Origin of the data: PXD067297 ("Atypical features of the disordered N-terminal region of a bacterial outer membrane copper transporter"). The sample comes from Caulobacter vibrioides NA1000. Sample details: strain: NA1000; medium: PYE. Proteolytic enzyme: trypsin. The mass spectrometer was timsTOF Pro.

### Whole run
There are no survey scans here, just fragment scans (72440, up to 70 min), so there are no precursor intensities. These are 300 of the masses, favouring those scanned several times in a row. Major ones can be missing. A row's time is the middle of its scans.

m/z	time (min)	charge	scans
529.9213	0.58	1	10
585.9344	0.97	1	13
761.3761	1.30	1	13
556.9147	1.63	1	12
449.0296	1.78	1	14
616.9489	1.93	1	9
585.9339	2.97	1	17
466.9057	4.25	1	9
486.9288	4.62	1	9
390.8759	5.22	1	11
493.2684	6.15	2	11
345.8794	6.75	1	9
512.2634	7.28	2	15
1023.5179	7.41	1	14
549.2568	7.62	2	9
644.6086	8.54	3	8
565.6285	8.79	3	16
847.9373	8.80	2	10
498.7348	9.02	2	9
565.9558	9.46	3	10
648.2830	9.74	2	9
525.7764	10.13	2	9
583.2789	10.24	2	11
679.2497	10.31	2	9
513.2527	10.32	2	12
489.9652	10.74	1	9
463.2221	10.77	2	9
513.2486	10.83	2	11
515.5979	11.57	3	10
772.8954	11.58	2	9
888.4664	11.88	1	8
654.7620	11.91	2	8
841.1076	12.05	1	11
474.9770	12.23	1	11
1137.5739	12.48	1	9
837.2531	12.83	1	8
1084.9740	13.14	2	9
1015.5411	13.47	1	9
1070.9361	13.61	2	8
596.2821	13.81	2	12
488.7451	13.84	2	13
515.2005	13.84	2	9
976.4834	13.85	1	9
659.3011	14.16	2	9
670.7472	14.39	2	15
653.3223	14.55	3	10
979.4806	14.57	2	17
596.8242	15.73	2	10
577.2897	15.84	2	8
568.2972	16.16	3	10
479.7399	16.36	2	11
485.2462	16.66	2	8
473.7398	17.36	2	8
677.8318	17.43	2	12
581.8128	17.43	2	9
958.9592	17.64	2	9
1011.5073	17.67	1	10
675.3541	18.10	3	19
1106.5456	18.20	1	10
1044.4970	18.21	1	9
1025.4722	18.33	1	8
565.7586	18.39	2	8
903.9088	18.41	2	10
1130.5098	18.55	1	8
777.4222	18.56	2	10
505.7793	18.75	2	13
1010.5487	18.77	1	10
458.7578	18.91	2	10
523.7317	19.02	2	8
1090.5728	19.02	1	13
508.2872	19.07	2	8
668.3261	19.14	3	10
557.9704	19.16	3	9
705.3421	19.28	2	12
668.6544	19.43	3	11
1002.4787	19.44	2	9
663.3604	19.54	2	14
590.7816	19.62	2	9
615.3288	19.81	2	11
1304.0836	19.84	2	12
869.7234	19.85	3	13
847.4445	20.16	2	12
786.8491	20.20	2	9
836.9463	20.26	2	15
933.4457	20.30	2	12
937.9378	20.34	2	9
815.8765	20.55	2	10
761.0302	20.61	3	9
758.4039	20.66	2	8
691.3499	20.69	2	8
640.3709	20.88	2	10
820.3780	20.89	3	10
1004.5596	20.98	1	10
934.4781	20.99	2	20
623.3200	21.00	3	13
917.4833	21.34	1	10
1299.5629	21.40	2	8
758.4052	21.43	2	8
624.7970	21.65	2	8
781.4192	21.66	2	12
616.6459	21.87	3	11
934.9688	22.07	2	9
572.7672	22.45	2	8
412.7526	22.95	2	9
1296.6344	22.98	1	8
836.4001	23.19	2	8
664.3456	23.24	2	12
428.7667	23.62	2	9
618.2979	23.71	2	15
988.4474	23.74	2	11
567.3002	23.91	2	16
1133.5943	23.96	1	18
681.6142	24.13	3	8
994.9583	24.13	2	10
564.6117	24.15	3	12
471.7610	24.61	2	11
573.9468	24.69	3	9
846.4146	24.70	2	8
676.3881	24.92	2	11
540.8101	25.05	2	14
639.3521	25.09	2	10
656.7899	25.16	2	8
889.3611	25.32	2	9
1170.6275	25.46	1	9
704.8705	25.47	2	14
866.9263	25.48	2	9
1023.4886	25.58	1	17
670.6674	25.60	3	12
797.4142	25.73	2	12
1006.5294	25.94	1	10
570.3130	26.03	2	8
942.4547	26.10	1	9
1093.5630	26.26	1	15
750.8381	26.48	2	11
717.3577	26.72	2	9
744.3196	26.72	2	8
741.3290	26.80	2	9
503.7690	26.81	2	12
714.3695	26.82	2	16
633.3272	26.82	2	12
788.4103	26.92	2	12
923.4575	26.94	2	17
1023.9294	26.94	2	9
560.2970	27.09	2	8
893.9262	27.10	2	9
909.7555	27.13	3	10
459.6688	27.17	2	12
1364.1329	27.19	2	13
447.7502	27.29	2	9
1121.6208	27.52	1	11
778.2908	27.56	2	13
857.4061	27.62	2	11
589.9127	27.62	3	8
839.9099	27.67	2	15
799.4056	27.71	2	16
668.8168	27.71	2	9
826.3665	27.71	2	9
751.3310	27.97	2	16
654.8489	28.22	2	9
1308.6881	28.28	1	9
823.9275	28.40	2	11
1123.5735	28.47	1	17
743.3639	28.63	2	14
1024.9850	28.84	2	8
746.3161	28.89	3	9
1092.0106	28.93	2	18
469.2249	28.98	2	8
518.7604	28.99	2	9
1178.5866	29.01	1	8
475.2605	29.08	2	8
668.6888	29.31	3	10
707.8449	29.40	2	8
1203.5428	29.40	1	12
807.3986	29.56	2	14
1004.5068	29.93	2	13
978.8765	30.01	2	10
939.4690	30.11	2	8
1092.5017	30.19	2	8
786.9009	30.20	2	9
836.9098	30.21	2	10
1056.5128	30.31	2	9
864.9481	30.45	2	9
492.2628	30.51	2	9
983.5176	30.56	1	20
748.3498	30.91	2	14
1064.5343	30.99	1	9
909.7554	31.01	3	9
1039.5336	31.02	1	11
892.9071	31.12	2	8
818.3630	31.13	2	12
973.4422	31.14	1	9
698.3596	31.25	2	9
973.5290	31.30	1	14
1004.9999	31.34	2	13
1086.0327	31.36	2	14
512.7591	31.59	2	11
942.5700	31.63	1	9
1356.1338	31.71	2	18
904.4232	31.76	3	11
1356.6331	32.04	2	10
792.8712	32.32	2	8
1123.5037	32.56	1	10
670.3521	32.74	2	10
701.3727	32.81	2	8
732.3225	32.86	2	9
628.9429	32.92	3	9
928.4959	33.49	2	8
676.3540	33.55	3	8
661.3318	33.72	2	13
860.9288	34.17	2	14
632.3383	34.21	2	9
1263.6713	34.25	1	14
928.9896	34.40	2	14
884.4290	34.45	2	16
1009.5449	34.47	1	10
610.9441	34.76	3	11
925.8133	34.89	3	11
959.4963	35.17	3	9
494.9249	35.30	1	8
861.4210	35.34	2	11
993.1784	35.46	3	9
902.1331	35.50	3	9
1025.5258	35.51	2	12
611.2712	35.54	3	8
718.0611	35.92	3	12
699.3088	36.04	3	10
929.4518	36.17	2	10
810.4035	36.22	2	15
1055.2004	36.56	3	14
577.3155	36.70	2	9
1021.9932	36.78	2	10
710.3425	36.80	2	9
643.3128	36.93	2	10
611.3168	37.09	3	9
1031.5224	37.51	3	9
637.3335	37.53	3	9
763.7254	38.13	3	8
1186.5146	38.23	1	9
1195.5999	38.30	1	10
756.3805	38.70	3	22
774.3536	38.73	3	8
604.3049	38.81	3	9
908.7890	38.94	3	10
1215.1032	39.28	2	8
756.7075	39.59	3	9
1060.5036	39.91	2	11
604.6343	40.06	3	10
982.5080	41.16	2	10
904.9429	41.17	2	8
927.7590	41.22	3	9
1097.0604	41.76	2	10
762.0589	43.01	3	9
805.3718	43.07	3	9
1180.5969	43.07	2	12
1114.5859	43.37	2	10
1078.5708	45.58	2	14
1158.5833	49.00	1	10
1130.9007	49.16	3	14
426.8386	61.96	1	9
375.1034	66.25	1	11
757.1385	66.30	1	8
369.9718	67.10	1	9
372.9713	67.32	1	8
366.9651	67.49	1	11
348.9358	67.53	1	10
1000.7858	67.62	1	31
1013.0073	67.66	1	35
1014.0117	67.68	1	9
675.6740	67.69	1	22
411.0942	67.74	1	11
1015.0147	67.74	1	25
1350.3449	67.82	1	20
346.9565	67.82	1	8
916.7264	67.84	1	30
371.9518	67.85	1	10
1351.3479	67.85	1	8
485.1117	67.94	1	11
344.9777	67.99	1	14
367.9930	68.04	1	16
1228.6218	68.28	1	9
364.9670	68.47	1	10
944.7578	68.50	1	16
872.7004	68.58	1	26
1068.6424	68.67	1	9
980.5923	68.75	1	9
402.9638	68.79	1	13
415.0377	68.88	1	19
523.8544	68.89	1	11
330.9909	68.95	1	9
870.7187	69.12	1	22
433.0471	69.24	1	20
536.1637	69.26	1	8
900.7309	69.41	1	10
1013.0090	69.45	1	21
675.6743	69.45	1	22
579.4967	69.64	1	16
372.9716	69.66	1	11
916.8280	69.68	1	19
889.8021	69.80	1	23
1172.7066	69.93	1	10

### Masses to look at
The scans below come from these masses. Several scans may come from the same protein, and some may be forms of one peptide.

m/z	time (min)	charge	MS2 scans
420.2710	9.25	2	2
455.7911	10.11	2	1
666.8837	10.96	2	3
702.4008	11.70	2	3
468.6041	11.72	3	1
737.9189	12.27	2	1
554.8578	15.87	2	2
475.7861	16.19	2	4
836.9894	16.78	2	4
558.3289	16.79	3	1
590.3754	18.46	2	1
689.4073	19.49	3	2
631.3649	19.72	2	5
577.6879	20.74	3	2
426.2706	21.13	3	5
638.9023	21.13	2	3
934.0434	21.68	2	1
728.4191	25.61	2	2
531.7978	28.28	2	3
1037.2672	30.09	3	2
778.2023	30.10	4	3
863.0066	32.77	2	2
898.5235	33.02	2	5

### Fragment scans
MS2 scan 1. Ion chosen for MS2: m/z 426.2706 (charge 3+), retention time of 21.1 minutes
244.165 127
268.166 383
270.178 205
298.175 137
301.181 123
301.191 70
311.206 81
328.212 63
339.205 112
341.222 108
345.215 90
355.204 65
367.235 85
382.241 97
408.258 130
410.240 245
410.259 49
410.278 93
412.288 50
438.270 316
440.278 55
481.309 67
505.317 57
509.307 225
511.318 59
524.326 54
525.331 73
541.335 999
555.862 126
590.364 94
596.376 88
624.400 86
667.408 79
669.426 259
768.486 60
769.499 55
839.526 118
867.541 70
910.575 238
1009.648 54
Peaks accounted for: 244.17 is y2, 345.22 is y3, 541.34 is y5, 669.43 is y6, 768.49 is y7, 839.53 is y8, 910.58 is y9, 1009.65 is y10, 505.32 is y10^2, 268.17 is b3, 367.24 is b4, 438.27 is b5, 509.31 is b6, 590.36 is b7-H2O, 408.26 is b9-H2O^2, 410.28 is a5, 481.31 is a6, 298.18 is PVT internal
Rank 1: PAVVAAVKPVTPK, probability 99%

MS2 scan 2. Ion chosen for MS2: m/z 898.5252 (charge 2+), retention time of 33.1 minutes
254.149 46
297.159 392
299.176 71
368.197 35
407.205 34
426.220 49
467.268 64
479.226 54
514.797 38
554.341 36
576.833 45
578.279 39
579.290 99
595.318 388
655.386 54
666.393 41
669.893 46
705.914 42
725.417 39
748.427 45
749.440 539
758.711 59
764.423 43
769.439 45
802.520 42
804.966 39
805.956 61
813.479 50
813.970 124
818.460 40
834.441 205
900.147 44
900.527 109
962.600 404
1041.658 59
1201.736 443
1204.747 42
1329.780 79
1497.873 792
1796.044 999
Peaks accounted for: 962.60 is y10, 1201.74 is y13, 1329.78 is y14, 1497.87 is y16, 749.44 is y16^2, 813.48 is y17^2, 299.18 is b3, 467.27 is b5, 595.32 is b6, 834.44 is b9, 804.97 is y17-NH3^2, 1796.04 is p
Rank 1: AVQPAQPAAPLAKPPVVAA, probability 85%

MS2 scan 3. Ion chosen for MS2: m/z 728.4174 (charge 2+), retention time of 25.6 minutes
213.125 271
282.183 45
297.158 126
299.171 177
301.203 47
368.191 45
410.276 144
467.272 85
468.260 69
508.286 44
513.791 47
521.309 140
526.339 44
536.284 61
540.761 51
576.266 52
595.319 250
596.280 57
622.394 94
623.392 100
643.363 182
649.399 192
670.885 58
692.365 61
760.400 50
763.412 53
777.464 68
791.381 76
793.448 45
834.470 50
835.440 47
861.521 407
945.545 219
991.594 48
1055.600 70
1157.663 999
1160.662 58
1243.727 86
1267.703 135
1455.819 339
Compared with scan 2, the neutral mass is about 340.22 Da lighter. Shared peaks include that scan's b3 and b6. Shifted by that mass, divided by the ion's charge: that scan's y10 to 622.39 (y6 here), y13 to 861.52 (y9 here), y16 to 1157.66 (y12 here), y17^2 to 643.36 (y13^2 here).
Peaks accounted for: 213.13 is y2, 622.39 is y6, 861.52 is y9, 1157.66 is y12, 643.36 is y13^2, 299.17 is b3, 595.32 is b6, 692.37 is b7, 763.41 is b8, 1243.73 is b13, 670.89 is b14^2, 282.18 is APL internal, 297.16 is QPA internal, 368.19 is AQPA internal, 410.28 is PLAK internal, 521.31 is PAAPLA internal, 536.28 is PAQPAA internal
Rank 1: AVQPAQPAAPLAKPP, probability 99%

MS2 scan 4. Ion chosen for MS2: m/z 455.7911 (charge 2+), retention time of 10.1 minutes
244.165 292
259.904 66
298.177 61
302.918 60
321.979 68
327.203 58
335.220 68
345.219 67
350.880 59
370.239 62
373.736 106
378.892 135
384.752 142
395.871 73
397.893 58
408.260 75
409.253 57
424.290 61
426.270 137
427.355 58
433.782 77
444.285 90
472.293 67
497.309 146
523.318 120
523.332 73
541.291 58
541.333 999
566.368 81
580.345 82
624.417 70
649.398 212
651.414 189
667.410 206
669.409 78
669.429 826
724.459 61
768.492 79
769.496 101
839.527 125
Against scan 1, this peptide measures about 366.22 Da lighter. Recurring here: that scan's y2, y3, y5, y6, y7 and y8.
Peaks accounted for: 244.17 is y2, 345.22 is y3, 444.29 is y4, 541.33 is y5, 669.43 is y6, 335.22 is y6^2, 768.49 is y7, 384.75 is y7^2, 839.53 is y8, 370.24 is b4, 566.37 is b6, 667.41 is b7, 327.20 is y3-H2O, 426.27 is y4-H2O, 523.32 is y5-H2O, 651.41 is y6-H2O, 649.40 is b7-H2O, 373.74 is b8-H2O^2, 298.18 is PVT internal, 424.29 is VKPV internal
Rank 1: AAVKPVTPK, probability 99%

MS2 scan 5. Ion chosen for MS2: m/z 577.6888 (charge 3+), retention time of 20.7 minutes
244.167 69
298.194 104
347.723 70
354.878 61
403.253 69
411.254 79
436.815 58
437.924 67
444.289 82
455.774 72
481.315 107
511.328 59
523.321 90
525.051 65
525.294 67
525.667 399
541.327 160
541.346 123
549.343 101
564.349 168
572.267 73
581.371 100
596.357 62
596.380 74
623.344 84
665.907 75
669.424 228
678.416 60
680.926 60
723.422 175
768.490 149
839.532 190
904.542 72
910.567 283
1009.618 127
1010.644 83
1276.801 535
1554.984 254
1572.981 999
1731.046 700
Compared with scan 1, this peptide measures about 454.25 Da heavier. The peaks in common include that scan's y2, y5, y6, y7, y8 and y9.
Peaks accounted for: 244.17 is y2, 444.29 is y4, 541.33 is y5, 669.42 is y6, 768.49 is y7, 839.53 is y8, 910.57 is y9, 1276.80 is y13, 1572.98 is y16, 623.34 is b7, 411.25 is b9^2, 523.32 is y5-H2O, 581.37 is y12-H2O^2, 1554.98 is y16-H2O, 1731.05 is p, 564.35 is PAKPAV internal
Rank 1: SAPAKPAVVAAVKPVTPK, probability 99%

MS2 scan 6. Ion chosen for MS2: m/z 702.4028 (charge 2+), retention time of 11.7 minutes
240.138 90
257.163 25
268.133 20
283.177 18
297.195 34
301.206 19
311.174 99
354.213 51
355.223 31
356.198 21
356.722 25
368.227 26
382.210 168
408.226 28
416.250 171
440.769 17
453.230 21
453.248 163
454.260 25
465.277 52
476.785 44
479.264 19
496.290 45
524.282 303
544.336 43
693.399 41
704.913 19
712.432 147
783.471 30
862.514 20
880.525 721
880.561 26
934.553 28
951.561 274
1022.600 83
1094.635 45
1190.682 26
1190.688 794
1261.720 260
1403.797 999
Peaks accounted for: 416.25 is y4, 544.34 is y5, 712.43 is y7, 783.47 is y8, 880.53 is y9, 440.77 is y9^2, 951.56 is y10, 1022.60 is y11, 1190.69 is y13, 1261.72 is y14, 311.17 is b4, 382.21 is b5, 453.25 is b6, 524.28 is b7, 862.51 is y9-H2O, 283.18 is a4, 354.21 is a5, 496.29 is a7, 693.40 is p-H2O^2, 1403.80 is p, 368.23 is APAK internal, 408.23 is PAAAP internal, 479.26 is PAAAPA internal
Rank 1: AAAPAAAPAPAKPATK, probability 99%

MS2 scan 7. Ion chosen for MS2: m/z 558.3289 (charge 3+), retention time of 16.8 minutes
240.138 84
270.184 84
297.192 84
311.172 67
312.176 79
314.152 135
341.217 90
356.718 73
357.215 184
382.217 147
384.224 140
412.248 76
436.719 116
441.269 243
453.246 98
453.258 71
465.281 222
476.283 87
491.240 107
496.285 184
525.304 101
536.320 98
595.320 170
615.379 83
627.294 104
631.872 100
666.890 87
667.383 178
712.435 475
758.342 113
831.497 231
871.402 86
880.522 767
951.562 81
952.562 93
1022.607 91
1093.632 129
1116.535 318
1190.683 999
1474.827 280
Compared with scan 6, this peptide measures about 269.17 Da heavier. Shared peaks include that scan's y7, y9, y10, y11 and y13.
Peaks accounted for: 615.38 is y6, 712.44 is y7, 356.72 is y7^2, 880.52 is y9, 951.56 is y10, 476.28 is y10^2, 1022.61 is y11, 1093.63 is y12, 1190.68 is y13, 666.89 is y15^2, 1474.83 is y17, 525.30 is y18^3, 270.18 is b3, 341.22 is b4, 412.25 is b5, 465.28 is b6-H2O, 297.19 is PAK internal, 311.17 is AAAP internal, 952.56 is y10 13C
Rank 1: VVAAAAPAAAPAPAKPATK, probability 99%

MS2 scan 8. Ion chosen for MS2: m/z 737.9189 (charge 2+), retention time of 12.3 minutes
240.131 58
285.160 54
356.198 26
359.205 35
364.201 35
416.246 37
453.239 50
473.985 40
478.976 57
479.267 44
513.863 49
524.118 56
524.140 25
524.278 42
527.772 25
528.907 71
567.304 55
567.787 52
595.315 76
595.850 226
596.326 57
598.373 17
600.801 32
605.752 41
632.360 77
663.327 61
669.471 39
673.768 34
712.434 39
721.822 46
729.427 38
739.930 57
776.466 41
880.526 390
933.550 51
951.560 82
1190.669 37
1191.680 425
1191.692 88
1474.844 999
Relative to scan 6, the neutral mass is about 71.03 Da heavier. The peaks in common include scan 6's y4, y7, y9, y10 and y13. Shifted by that mass: scan 6's b5 to 453.24 (b6 here), b6 to 524.28 (b7 here), b7 to 595.32 (b8 here).
Peaks accounted for: 416.25 is y4, 712.43 is y7, 880.53 is y9, 951.56 is y10, 1190.67 is y13, 595.85 is y13^2, 285.16 is b4, 453.24 is b6, 524.28 is b7, 595.32 is b8, 933.55 is y10-H2O, 364.20 is b5-H2O, 240.13 is AAP internal
Rank 1: AAAAPAAAPAPAKPATK, probability 85%

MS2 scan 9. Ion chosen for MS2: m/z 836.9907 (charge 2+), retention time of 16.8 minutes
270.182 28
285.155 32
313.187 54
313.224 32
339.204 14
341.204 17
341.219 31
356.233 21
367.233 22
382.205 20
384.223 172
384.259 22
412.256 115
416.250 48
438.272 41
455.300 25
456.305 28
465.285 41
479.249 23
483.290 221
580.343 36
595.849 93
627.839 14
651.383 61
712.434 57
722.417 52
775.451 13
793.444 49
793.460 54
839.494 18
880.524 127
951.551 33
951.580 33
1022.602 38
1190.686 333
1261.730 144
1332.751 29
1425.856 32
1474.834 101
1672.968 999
Same neutral mass as scan 7, at another charge and at about the same time. Shared peaks include that scan's b4, b5, y7, y9, y10, y11, y13 and y17.
Peaks accounted for: 416.25 is y4, 712.43 is y7, 880.52 is y9, 951.55 is y10, 1022.60 is y11, 1190.69 is y13, 595.85 is y13^2, 1261.73 is y14, 1332.75 is y15, 1474.83 is y17, 270.18 is b3, 341.22 is b4, 412.26 is b5, 483.29 is b6, 580.34 is b7, 651.38 is b8, 722.42 is b9, 793.46 is b10, 465.29 is b6-H2O, 775.45 is b10-H2O, 313.22 is a4, 384.26 is a5, 455.30 is a6, 1672.97 is p, 285.16 is AAAA internal, 313.19 is VAAA internal
Rank 1: VVAAAAPAAAPAPAKPATK, probability 99%

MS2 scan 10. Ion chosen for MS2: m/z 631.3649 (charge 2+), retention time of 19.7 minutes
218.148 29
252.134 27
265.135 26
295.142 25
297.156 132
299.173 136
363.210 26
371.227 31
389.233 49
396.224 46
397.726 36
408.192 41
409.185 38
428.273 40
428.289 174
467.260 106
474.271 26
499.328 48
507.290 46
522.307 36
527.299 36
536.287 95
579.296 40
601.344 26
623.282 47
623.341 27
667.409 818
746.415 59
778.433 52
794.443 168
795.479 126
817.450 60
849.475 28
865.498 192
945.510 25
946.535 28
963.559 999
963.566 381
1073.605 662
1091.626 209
Compared with scan 3, the neutral mass is about 194.11 Da lighter. Shared peaks include scan 3's b3. Shifted by that mass: scan 3's y6 to 428.29 (y4 here), y9 to 667.41 (y7 here), y12 to 963.56 (y10 here).
Peaks accounted for: 218.15 is y2, 428.29 is y4, 499.33 is y5, 667.41 is y7, 795.48 is y8, 963.56 is y10, 1091.63 is y11, 299.17 is b3, 396.22 is b4, 467.26 is b5, 778.43 is y8-NH3, 849.48 is y9-NH3, 946.54 is y10-NH3, 297.16 is QPA internal, 536.29 is PAQPAA internal
Rank 1: AVQPAQPAAPLAK, probability 99%

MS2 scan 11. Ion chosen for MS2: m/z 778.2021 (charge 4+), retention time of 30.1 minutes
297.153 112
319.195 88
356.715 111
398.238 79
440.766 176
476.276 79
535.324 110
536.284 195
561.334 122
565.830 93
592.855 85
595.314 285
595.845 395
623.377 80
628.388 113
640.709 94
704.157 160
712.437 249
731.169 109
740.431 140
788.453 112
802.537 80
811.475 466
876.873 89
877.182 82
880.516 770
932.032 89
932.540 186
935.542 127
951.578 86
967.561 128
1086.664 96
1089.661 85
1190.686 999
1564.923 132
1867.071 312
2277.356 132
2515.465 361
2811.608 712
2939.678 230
Against scan 2, the neutral mass is about 1313.74 Da heavier. Recurring here: scan 2's b6. Shifted by that mass: scan 2's y13 to 2515.47 (y28 here), y16 to 2811.61 (y31 here).
Peaks accounted for: 319.20 is y3, 712.44 is y7, 356.72 is y7^2, 880.52 is y9, 440.77 is y9^2, 951.58 is y10, 476.28 is y10^2, 1190.69 is y13, 595.85 is y13^2, 1867.07 is y21, 2515.47 is y28, 2811.61 is y31, 2939.68 is y32, 595.31 is b6, 398.24 is y4-H2O, 297.15 is QPA internal, 535.32 is PPVVAA internal, 536.28 is PAQPAA internal
Rank 1: AVQPAQPAAPLAKPPVVAAAAPAAAPAPAKPATK, probability 90%

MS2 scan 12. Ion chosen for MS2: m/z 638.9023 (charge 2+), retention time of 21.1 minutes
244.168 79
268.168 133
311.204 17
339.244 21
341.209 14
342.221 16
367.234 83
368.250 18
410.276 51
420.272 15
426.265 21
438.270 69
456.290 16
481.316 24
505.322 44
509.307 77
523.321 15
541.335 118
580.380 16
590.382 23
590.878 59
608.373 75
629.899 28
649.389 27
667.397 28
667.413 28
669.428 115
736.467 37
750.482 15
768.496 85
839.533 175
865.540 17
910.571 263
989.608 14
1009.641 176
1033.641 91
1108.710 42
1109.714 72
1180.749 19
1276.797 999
Same neutral mass as scan 1, in a different charge state and at about the same time. Shared peaks include that scan's y2, y5, y6, y7, y8, y9, y10 and y10^2.
Peaks accounted for: 244.17 is y2, 541.34 is y5, 669.43 is y6, 768.50 is y7, 839.53 is y8, 420.27 is y8^2, 910.57 is y9, 1009.64 is y10, 505.32 is y10^2, 1108.71 is y11, 590.38 is y12^2, 268.17 is b3, 367.23 is b4, 438.27 is b5, 509.31 is b6, 608.37 is b7, 736.47 is b8, 1033.64 is b11, 523.32 is y5-H2O, 750.48 is y7-H2O, 410.28 is a5, 481.32 is a6, 580.38 is a7, 629.90 is p-H2O^2, 1276.80 is p
Rank 1: PAVVAAVKPVTPK, probability 99%

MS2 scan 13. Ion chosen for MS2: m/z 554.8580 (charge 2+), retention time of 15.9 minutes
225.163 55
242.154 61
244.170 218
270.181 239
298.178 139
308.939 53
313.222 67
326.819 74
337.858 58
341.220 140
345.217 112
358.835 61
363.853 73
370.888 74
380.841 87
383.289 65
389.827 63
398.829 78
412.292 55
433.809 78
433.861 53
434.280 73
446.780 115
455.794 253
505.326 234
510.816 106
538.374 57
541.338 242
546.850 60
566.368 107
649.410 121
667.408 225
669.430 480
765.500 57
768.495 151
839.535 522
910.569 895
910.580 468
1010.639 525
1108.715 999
Compared with scan 1, this peptide measures about 168.09 Da lighter. Shared peaks include scan 1's y2, y3, y5, y6, y7, y8, y9 and y10^2. Shifted by that mass: scan 1's b5 to 270.18 (b3 here), b6 to 341.22 (b4 here).
Peaks accounted for: 244.17 is y2, 345.22 is y3, 541.34 is y5, 669.43 is y6, 768.50 is y7, 839.54 is y8, 910.57 is y9, 455.79 is y9^2, 505.33 is y10^2, 270.18 is b3, 341.22 is b4, 446.78 is y9-H2O^2, 313.22 is a4, 1108.72 is p, 298.18 is PVT internal
Rank 1: VVAAVKPVTPK, probability 99%

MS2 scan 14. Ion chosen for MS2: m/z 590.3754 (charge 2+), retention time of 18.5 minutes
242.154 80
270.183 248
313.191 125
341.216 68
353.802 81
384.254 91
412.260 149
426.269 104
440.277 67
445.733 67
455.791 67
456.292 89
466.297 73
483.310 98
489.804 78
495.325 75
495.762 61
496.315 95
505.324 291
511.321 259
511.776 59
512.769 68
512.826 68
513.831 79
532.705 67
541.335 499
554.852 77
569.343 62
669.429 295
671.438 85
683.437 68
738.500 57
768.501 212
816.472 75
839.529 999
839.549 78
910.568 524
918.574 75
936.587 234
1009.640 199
Compared with scan 13, this peptide measures about 71.03 Da heavier. The peaks in common include scan 13's y5, y6, y7, y8, y9, y9^2 and y10^2. Moved by the same mass: that scan's b3 to 341.22 (b4 here), b4 to 412.26 (b5 here).
Peaks accounted for: 541.34 is y5, 669.43 is y6, 768.50 is y7, 839.53 is y8, 910.57 is y9, 455.79 is y9^2, 1009.64 is y10, 505.32 is y10^2, 554.85 is y11^2, 270.18 is b3, 341.22 is b4, 412.26 is b5, 511.32 is b6, 936.59 is b10, 426.27 is y4-H2O, 496.32 is y10-H2O^2, 918.57 is b10-H2O
Rank 1: AVVAAVKPVTPK, probability 99%

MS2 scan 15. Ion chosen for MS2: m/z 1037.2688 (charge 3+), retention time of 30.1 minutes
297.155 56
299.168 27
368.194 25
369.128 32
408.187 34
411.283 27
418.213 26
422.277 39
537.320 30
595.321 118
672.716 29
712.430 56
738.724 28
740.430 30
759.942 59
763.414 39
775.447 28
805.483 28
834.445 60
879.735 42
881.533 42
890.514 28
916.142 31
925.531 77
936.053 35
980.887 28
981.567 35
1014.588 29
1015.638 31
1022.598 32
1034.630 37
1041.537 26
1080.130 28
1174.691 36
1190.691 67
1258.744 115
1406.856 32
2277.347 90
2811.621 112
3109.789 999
The same neutral mass as scan 11, in a different charge state and at about the same time. The peaks in common include scan 11's b6, y7, y13 and y31.
Peaks accounted for: 712.43 is y7, 1022.60 is y11, 1190.69 is y13, 2811.62 is y31, 299.17 is b3, 595.32 is b6, 763.41 is b8, 834.45 is b9, 1080.13 is b24^2, 925.53 is y21-NH3^2, 759.94 is b16-H2O^2, 3109.79 is p, 297.16 is QPA internal, 368.19 is AQPA internal, 422.28 is KPPV internal
Rank 1: AVQPAQPAAPLAKPPVVAAAAPAAAPAPAKPATK, probability 60%

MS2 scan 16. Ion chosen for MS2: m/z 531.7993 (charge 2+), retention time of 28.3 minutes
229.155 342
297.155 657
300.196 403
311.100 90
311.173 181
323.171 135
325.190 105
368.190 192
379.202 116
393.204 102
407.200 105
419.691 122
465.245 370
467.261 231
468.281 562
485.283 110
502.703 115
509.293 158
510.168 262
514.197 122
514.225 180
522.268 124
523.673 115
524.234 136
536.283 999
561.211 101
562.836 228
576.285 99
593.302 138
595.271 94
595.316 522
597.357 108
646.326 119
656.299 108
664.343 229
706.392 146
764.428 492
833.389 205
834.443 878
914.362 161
Compared with scan 10, the neutral mass is about 199.13 Da lighter. The peaks in common include scan 10's b5. Moved by the same mass: that scan's y4 to 229.16 (y2 here), y5 to 300.20 (y3 here), y7 to 468.28 (y5 here), y10 to 764.43 (y8 here).
Peaks accounted for: 229.16 is y2, 300.20 is y3, 468.28 is y5, 764.43 is y8, 467.26 is b5, 595.32 is b6, 834.44 is b9, 379.20 is b4-NH3, 297.16 is QPA internal, 368.19 is AQPA internal, 465.25 is PAQPA internal, 536.28 is PAQPAA internal
Rank 1: AVQPAQPAAPL, probability 99%

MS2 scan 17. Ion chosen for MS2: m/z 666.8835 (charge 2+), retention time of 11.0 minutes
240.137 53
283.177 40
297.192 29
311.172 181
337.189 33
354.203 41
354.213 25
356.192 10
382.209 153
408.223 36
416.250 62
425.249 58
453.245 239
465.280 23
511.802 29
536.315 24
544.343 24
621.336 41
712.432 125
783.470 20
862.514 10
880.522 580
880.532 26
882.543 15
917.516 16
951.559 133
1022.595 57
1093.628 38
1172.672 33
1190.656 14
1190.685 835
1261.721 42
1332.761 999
Against scan 6, the neutral mass is about 71.04 Da lighter. Recurring here: scan 6's y5, y7, y8, y9, y10, y11, y13 and y14. Moved by the same mass: scan 6's b5 to 311.17 (b4 here), b6 to 382.21 (b5 here), b7 to 453.25 (b6 here).
Peaks accounted for: 416.25 is y4, 544.34 is y5, 712.43 is y7, 783.47 is y8, 880.52 is y9, 951.56 is y10, 1022.60 is y11, 511.80 is y11^2, 1093.63 is y12, 1190.69 is y13, 1261.72 is y14, 311.17 is b4, 382.21 is b5, 453.25 is b6, 621.34 is b8, 917.52 is b11, 862.51 is y9-H2O, 1172.67 is y13-H2O, 283.18 is a4, 354.21 is a5, 425.25 is a6, 1332.76 is p, 297.19 is PAK internal, 408.22 is PAAAP internal, 465.28 is PAPAK internal
Rank 1: AAPAAAPAPAKPATK, probability 99%

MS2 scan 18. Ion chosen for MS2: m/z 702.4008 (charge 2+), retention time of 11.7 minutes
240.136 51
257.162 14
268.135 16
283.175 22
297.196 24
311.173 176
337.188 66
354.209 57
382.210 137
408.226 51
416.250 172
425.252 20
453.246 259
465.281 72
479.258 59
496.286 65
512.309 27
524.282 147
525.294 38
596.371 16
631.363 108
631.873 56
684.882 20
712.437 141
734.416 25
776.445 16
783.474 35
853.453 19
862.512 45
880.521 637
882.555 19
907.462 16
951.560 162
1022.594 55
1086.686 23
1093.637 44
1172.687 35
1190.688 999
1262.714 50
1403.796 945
Same precursor as scan 6 and at about the same time. The peaks in common include scan 6's b7, y4, y7, y8, y9, y10, y11 and y13.
Peaks accounted for: 416.25 is y4, 712.44 is y7, 783.47 is y8, 880.52 is y9, 951.56 is y10, 1022.59 is y11, 1093.64 is y12, 1190.69 is y13, 631.36 is y14^2, 311.17 is b4, 382.21 is b5, 453.25 is b6, 524.28 is b7, 862.51 is y9-H2O, 1172.69 is y13-H2O, 283.18 is a4, 425.25 is a6, 496.29 is a7, 1403.80 is p, 240.14 is AAP internal, 337.19 is APAP internal, 408.23 is PAAAP internal, 465.28 is PAPAK internal, 479.26 is PAAAPA internal
Rank 1: AAAPAAAPAPAKPATK, probability 99%

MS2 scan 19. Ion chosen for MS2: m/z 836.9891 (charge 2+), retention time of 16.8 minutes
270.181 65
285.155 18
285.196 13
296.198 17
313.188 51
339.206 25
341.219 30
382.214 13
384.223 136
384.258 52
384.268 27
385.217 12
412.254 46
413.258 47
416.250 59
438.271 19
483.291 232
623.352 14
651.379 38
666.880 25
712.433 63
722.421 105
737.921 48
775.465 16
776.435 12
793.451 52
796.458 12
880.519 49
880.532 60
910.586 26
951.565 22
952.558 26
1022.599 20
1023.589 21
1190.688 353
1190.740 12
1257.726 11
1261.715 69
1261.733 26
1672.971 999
The same neutral mass as scan 7, in a different charge state and at about the same time. Recurring here: that scan's b4, b5, y7, y9, y10, y11, y13 and y15^2.
Peaks accounted for: 416.25 is y4, 712.43 is y7, 880.52 is y9, 951.57 is y10, 1022.60 is y11, 1190.69 is y13, 1261.73 is y14, 666.88 is y15^2, 737.92 is y17^2, 270.18 is b3, 341.22 is b4, 412.25 is b5, 483.29 is b6, 651.38 is b8, 722.42 is b9, 793.45 is b10, 1257.73 is b15, 384.26 is a5, 1672.97 is p, 285.16 is AAAA internal, 313.19 is VAAA internal
Rank 1: VVAAAAPAAAPAPAKPATK, probability 99%

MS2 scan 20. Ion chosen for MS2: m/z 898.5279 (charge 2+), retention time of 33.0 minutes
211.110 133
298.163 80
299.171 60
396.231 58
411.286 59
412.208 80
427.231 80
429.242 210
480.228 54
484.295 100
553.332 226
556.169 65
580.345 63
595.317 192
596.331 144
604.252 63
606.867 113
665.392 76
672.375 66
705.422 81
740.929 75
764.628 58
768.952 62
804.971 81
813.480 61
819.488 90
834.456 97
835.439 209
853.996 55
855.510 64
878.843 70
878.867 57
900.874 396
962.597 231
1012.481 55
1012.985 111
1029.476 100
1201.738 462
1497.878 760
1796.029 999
Same precursor as scan 2 and at about the same time. Shared peaks include that scan's b3, b6, b9, y10, y13, y16 and y17^2.
Peaks accounted for: 553.33 is y6, 962.60 is y10, 1201.74 is y13, 665.39 is y14^2, 1497.88 is y16, 813.48 is y17^2, 299.17 is b3, 396.23 is b4, 595.32 is b6, 834.46 is b9, 768.95 is b16^2, 854.00 is b18^2, 740.93 is y16-NH3^2, 804.97 is y17-NH3^2, 1796.03 is p
Rank 1: AVQPAQPAAPLAKPPVVAA, probability 99%

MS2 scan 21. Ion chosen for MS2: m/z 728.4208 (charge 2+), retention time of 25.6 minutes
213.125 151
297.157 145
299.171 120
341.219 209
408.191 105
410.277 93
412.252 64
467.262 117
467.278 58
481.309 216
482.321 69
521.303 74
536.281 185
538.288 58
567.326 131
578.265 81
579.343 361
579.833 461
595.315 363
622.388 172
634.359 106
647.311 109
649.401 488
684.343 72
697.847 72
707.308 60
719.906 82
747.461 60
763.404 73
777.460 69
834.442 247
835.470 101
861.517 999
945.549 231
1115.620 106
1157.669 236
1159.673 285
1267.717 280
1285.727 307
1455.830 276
Same precursor as scan 3 and at about the same time. Recurring here: that scan's b3, b6, b8, y2, y6, y9 and y12.
Peaks accounted for: 213.13 is y2, 341.22 is y3, 412.25 is y4, 622.39 is y6, 861.52 is y9, 1157.67 is y12, 579.34 is y12^2, 1285.73 is y13, 299.17 is b3, 467.26 is b5, 595.32 is b6, 763.40 is b8, 834.44 is b9, 1115.62 is b12, 567.33 is a6, 719.91 is p-NH3^2, 1455.83 is p, 297.16 is QPA internal, 410.28 is PLAK internal, 536.28 is PAQPAA internal
Rank 1: AVQPAQPAAPLAKPP, probability 99%

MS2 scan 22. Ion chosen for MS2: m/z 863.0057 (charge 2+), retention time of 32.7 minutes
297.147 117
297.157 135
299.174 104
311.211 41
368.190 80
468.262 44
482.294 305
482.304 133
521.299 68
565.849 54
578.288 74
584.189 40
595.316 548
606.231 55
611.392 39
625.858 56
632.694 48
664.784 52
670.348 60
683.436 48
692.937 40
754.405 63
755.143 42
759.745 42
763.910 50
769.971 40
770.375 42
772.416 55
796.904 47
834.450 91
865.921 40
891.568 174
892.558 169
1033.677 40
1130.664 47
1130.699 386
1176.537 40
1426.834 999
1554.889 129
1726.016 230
Relative to scan 2, the neutral mass is about 71.04 Da lighter. The peaks in common include scan 2's b3, b6 and b9. Moved by the same mass: scan 2's y10 to 891.57 (y9 here), y13 to 1130.70 (y12 here), y16 to 1426.83 (y15 here).
Peaks accounted for: 482.29 is y5, 891.57 is y9, 1130.70 is y12, 565.85 is y12^2, 1426.83 is y15, 1554.89 is y16, 299.17 is b3, 595.32 is b6, 834.45 is b9, 578.29 is b6-NH3, 297.16 is QPA internal, 368.19 is AQPA internal
Rank 1: AVQPAQPAAPLAKPPVVA, probability 90%

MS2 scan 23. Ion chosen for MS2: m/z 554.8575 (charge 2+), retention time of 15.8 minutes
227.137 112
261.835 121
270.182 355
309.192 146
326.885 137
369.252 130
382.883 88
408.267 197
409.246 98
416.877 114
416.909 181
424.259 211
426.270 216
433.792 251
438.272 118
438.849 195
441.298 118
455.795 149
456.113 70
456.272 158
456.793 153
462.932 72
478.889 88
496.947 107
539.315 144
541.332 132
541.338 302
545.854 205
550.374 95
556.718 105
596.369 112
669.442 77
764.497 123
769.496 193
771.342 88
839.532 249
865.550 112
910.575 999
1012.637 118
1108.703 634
The same precursor as scan 13 and at about the same time. The peaks in common include that scan's b3, y5, y6, y8, y9 and y9^2.
Peaks accounted for: 541.33 is y5, 669.44 is y6, 839.53 is y8, 910.58 is y9, 455.80 is y9^2, 270.18 is b3, 764.50 is b8, 865.55 is b9, 227.14 is y2-NH3, 426.27 is y4-H2O, 550.37 is b6-H2O, 545.85 is p-H2O^2, 1108.70 is p
Rank 1: VVAAVKPVTPK, probability 99%

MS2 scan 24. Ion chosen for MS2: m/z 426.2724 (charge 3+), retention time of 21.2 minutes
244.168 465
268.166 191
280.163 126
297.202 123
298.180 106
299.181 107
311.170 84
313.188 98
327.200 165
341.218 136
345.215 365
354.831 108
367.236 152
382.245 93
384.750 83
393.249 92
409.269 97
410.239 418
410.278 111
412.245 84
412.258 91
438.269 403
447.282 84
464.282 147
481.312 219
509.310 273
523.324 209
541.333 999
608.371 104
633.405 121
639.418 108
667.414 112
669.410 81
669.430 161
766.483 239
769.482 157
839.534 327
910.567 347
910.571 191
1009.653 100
The same neutral mass as scan 12, at another charge and at about the same time. The peaks in common include that scan's b6, b7, y2, y5, y6, y8, y9 and y10.
Peaks accounted for: 244.17 is y2, 345.22 is y3, 541.33 is y5, 669.43 is y6, 384.75 is y7^2, 839.53 is y8, 910.57 is y9, 1009.65 is y10, 268.17 is b3, 367.24 is b4, 438.27 is b5, 509.31 is b6, 608.37 is b7, 327.20 is y3-H2O, 523.32 is y5-H2O, 447.28 is y9-NH3^2, 410.28 is a5, 481.31 is a6, 341.22 is AVVA internal
Rank 1: PAVVAAVKPVTPK, probability 99%

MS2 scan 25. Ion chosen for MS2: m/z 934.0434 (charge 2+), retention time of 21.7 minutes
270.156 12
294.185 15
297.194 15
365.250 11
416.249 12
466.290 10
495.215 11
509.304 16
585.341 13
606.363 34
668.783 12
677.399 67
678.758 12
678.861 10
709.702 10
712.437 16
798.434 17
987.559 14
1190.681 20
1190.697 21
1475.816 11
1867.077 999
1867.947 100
Against scan 9, the neutral mass is about 194.11 Da heavier. The peaks in common include that scan's y4, y7 and y13. Moved by the same mass: scan 9's b5 to 606.36 (b7 here), b6 to 677.40 (b8 here), b10 to 987.56 (b12 here).
Peaks accounted for: 416.25 is y4, 712.44 is y7, 1190.68 is y13, 294.19 is b3, 606.36 is b7, 677.40 is b8, 987.56 is b12, 1867.08 is p
Rank 1: PPVVAAAAPAAAPAPAKPATK, probability 90%

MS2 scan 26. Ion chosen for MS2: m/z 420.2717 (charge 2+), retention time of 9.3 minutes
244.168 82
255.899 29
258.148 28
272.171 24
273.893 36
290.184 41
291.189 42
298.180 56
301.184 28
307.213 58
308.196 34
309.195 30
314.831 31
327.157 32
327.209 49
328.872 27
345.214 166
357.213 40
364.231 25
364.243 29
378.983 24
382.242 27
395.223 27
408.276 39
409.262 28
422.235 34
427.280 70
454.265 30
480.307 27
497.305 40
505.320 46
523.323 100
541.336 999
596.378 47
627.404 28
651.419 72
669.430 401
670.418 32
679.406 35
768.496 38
Relative to scan 4, the neutral mass is about 71.04 Da lighter. The peaks in common include that scan's y2, y3, y5, y6 and y7. Shifted by that mass: that scan's b7 to 596.38 (b6 here).
Peaks accounted for: 244.17 is y2, 345.21 is y3, 541.34 is y5, 669.43 is y6, 768.50 is y7, 596.38 is b6, 523.32 is y5-H2O, 651.42 is y6-H2O
Rank 1: AVKPVTPK, probability 99%

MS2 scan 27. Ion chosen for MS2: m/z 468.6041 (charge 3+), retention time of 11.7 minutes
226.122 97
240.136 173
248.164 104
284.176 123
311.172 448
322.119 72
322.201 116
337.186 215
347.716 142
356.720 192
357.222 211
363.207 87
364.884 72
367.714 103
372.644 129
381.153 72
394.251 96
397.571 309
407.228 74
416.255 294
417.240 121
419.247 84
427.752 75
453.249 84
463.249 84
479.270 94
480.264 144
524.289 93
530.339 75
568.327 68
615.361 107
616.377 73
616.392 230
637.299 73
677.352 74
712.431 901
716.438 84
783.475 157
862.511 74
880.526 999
The same neutral mass as scan 6, in a different charge state and at about the same time. Recurring here: scan 6's b4, b6, b7, y4, y7, y8 and y9.
Peaks accounted for: 248.16 is y2, 416.26 is y4, 712.43 is y7, 356.72 is y7^2, 783.48 is y8, 880.53 is y9, 397.57 is y13^3, 311.17 is b4, 453.25 is b6, 524.29 is b7, 347.72 is y7-H2O^2, 862.51 is y9-H2O, 240.14 is AAP internal, 337.19 is APAP internal
Rank 1: AAAPAAAPAPAKPATK, probability 90%

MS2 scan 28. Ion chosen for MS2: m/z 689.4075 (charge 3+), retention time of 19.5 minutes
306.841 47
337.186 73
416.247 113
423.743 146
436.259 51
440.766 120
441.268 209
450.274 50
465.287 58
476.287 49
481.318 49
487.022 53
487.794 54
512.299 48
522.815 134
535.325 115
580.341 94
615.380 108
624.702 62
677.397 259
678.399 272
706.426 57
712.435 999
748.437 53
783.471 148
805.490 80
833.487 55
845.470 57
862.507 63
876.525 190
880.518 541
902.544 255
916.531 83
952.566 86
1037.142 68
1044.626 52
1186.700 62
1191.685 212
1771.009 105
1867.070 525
Relative to scan 25, this peptide measures about 199.13 Da heavier. Recurring here: scan 25's y4 and y7. Moved by the same mass: that scan's b7 to 805.49 (b9 here), b8 to 876.53 (b10 here), b12 to 1186.70 (b14 here).
Peaks accounted for: 416.25 is y4, 615.38 is y6, 712.44 is y7, 783.47 is y8, 880.52 is y9, 440.77 is y9^2, 476.29 is y10^2, 1867.07 is y21, 805.49 is b9, 876.53 is b10, 1044.63 is b12, 522.82 is b12^2, 1186.70 is b14, 862.51 is y9-H2O, 337.19 is APAP internal, 535.33 is PPVVAA internal
Rank 1: AKPPVVAAAAPAAAPAPAKPATK, probability 90%

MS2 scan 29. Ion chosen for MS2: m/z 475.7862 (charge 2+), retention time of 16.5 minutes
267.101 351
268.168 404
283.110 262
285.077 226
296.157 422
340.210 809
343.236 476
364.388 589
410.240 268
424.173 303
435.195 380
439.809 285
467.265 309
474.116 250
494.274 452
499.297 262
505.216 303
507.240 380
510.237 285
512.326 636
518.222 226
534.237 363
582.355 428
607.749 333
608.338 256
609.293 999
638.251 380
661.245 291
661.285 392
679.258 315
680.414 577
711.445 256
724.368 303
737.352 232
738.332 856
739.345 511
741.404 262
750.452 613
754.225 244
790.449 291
Peaks accounted for: 343.24 is y3, 582.36 is y6, 340.21 is y7^2, 750.45 is y8, 608.34 is b7, 467.27 is p-NH3^2
Rank 1: TVAPAPAPVK, probability 90%

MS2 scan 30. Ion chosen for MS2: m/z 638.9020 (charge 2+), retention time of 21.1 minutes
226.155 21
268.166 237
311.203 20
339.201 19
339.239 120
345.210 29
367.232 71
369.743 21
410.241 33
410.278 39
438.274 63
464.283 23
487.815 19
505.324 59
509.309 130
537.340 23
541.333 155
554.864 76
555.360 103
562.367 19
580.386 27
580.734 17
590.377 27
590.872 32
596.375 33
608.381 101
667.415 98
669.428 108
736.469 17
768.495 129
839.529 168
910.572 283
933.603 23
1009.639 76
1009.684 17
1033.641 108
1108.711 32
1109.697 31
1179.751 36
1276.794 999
Same neutral mass as scan 1, in a different charge state and at about the same time. Recurring here: scan 1's y3, y5, y6, y7, y8, y9, y10 and y10^2.
Peaks accounted for: 345.21 is y3, 541.33 is y5, 669.43 is y6, 768.50 is y7, 839.53 is y8, 910.57 is y9, 1009.64 is y10, 505.32 is y10^2, 1108.71 is y11, 554.86 is y11^2, 1179.75 is y12, 590.38 is y12^2, 268.17 is b3, 367.23 is b4, 438.27 is b5, 509.31 is b6, 608.38 is b7, 736.47 is b8, 1033.64 is b11, 226.16 is y2-H2O, 339.24 is a4, 410.28 is a5, 1276.79 is p
Rank 1: PAVVAAVKPVTPK, probability 99%

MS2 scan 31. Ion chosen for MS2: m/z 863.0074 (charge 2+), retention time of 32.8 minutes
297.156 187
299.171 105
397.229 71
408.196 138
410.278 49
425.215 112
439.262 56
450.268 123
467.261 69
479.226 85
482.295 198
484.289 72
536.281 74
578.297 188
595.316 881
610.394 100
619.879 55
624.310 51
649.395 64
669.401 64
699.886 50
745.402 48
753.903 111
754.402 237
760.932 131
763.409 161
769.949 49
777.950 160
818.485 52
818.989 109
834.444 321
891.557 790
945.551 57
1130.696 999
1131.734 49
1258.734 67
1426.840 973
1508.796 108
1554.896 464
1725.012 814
The same precursor as scan 22 and at about the same time. Shared peaks include scan 22's b3, b6, b9, y5, y9, y12, y15 and y16.
Peaks accounted for: 482.30 is y5, 610.39 is y6, 891.56 is y9, 1130.70 is y12, 1258.73 is y13, 1426.84 is y15, 1554.90 is y16, 777.95 is y16^2, 299.17 is b3, 467.26 is b5, 595.32 is b6, 763.41 is b8, 834.44 is b9, 818.49 is b17^2, 578.30 is b6-NH3, 745.40 is b8-H2O, 1725.01 is p, 297.16 is QPA internal, 410.28 is PLAK internal, 425.22 is QPAQ internal, 450.27 is PAAPL internal, 536.28 is PAQPAA internal
Rank 1: AVQPAQPAAPLAKPPVVA, probability 99%

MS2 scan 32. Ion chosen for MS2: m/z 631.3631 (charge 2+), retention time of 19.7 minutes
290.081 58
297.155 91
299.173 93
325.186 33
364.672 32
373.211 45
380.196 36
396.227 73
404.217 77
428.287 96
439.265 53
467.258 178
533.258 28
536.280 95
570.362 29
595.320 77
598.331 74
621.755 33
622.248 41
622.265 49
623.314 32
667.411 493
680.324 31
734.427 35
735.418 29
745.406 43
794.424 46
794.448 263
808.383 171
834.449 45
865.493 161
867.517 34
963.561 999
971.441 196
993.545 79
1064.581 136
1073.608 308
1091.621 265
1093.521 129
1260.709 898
The same precursor as scan 10 and at about the same time. Shared peaks include scan 10's b3, b4, b5, y4, y7, y10 and y11.
Peaks accounted for: 428.29 is y4, 570.36 is y6, 667.41 is y7, 963.56 is y10, 1091.62 is y11, 299.17 is b3, 396.23 is b4, 467.26 is b5, 595.32 is b6, 834.45 is b9, 745.41 is b8-H2O, 439.27 is a5, 297.16 is QPA internal, 325.19 is VQP internal, 536.28 is PAQPAA internal
Rank 1: AVQPAQPAAPLAK, probability 99%

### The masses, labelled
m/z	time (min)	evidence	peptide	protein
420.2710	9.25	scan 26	AVKPVTPK	stpX
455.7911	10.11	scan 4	AAVKPVTPK	stpX
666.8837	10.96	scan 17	AAPAAAPAPAKPATK	stpX
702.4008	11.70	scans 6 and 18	AAAPAAAPAPAKPATK	stpX
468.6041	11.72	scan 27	AAAPAAAPAPAKPATK	stpX
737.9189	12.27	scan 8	AAAAPAAAPAPAKPATK	stpX
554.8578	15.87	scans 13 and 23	VVAAVKPVTPK	stpX
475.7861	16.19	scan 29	TVAPAPAPVK	stpX
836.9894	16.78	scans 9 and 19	VVAAAAPAAAPAPAKPATK	stpX
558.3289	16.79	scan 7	VVAAAAPAAAPAPAKPATK	stpX
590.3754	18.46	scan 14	AVVAAVKPVTPK	stpX
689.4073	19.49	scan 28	AKPPVVAAAAPAAAPAPAKPATK	stpX
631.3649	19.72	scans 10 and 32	AVQPAQPAAPLAK	stpX
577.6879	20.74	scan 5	SAPAKPAVVAAVKPVTPK	stpX
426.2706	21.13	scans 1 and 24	PAVVAAVKPVTPK	stpX
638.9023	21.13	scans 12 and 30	PAVVAAVKPVTPK	stpX
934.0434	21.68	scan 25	PPVVAAAAPAAAPAPAKPATK	stpX
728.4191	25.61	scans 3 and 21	AVQPAQPAAPLAKPP	stpX
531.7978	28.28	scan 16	AVQPAQPAAPL	stpX
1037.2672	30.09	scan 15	AVQPAQPAAPLAKPPVVAAAAPAAAPAPAKPATK (uncertain)	stpX, if the peptide is right
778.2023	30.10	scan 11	AVQPAQPAAPLAKPPVVAAAAPAAAPAPAKPATK	stpX
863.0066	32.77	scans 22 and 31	AVQPAQPAAPLAKPPVVA	stpX
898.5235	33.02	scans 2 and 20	AVQPAQPAAPLAKPPVVAA	stpX

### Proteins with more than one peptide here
- Scans 1, 2, 3, 4, 5, 6, 7, 8, 9, 10, 11, 12, 13, 14, 16, 17, 18, 19, 20, 21, 22, 23, 24, 25, 26, 27, 28, 29, 30, 31 and 32: 19 peptides of Stalk-specific protein X (stpX, A0A0H3C927). These scans cover residues 139-200 of its 642 residues. Scan 15 may belong here too.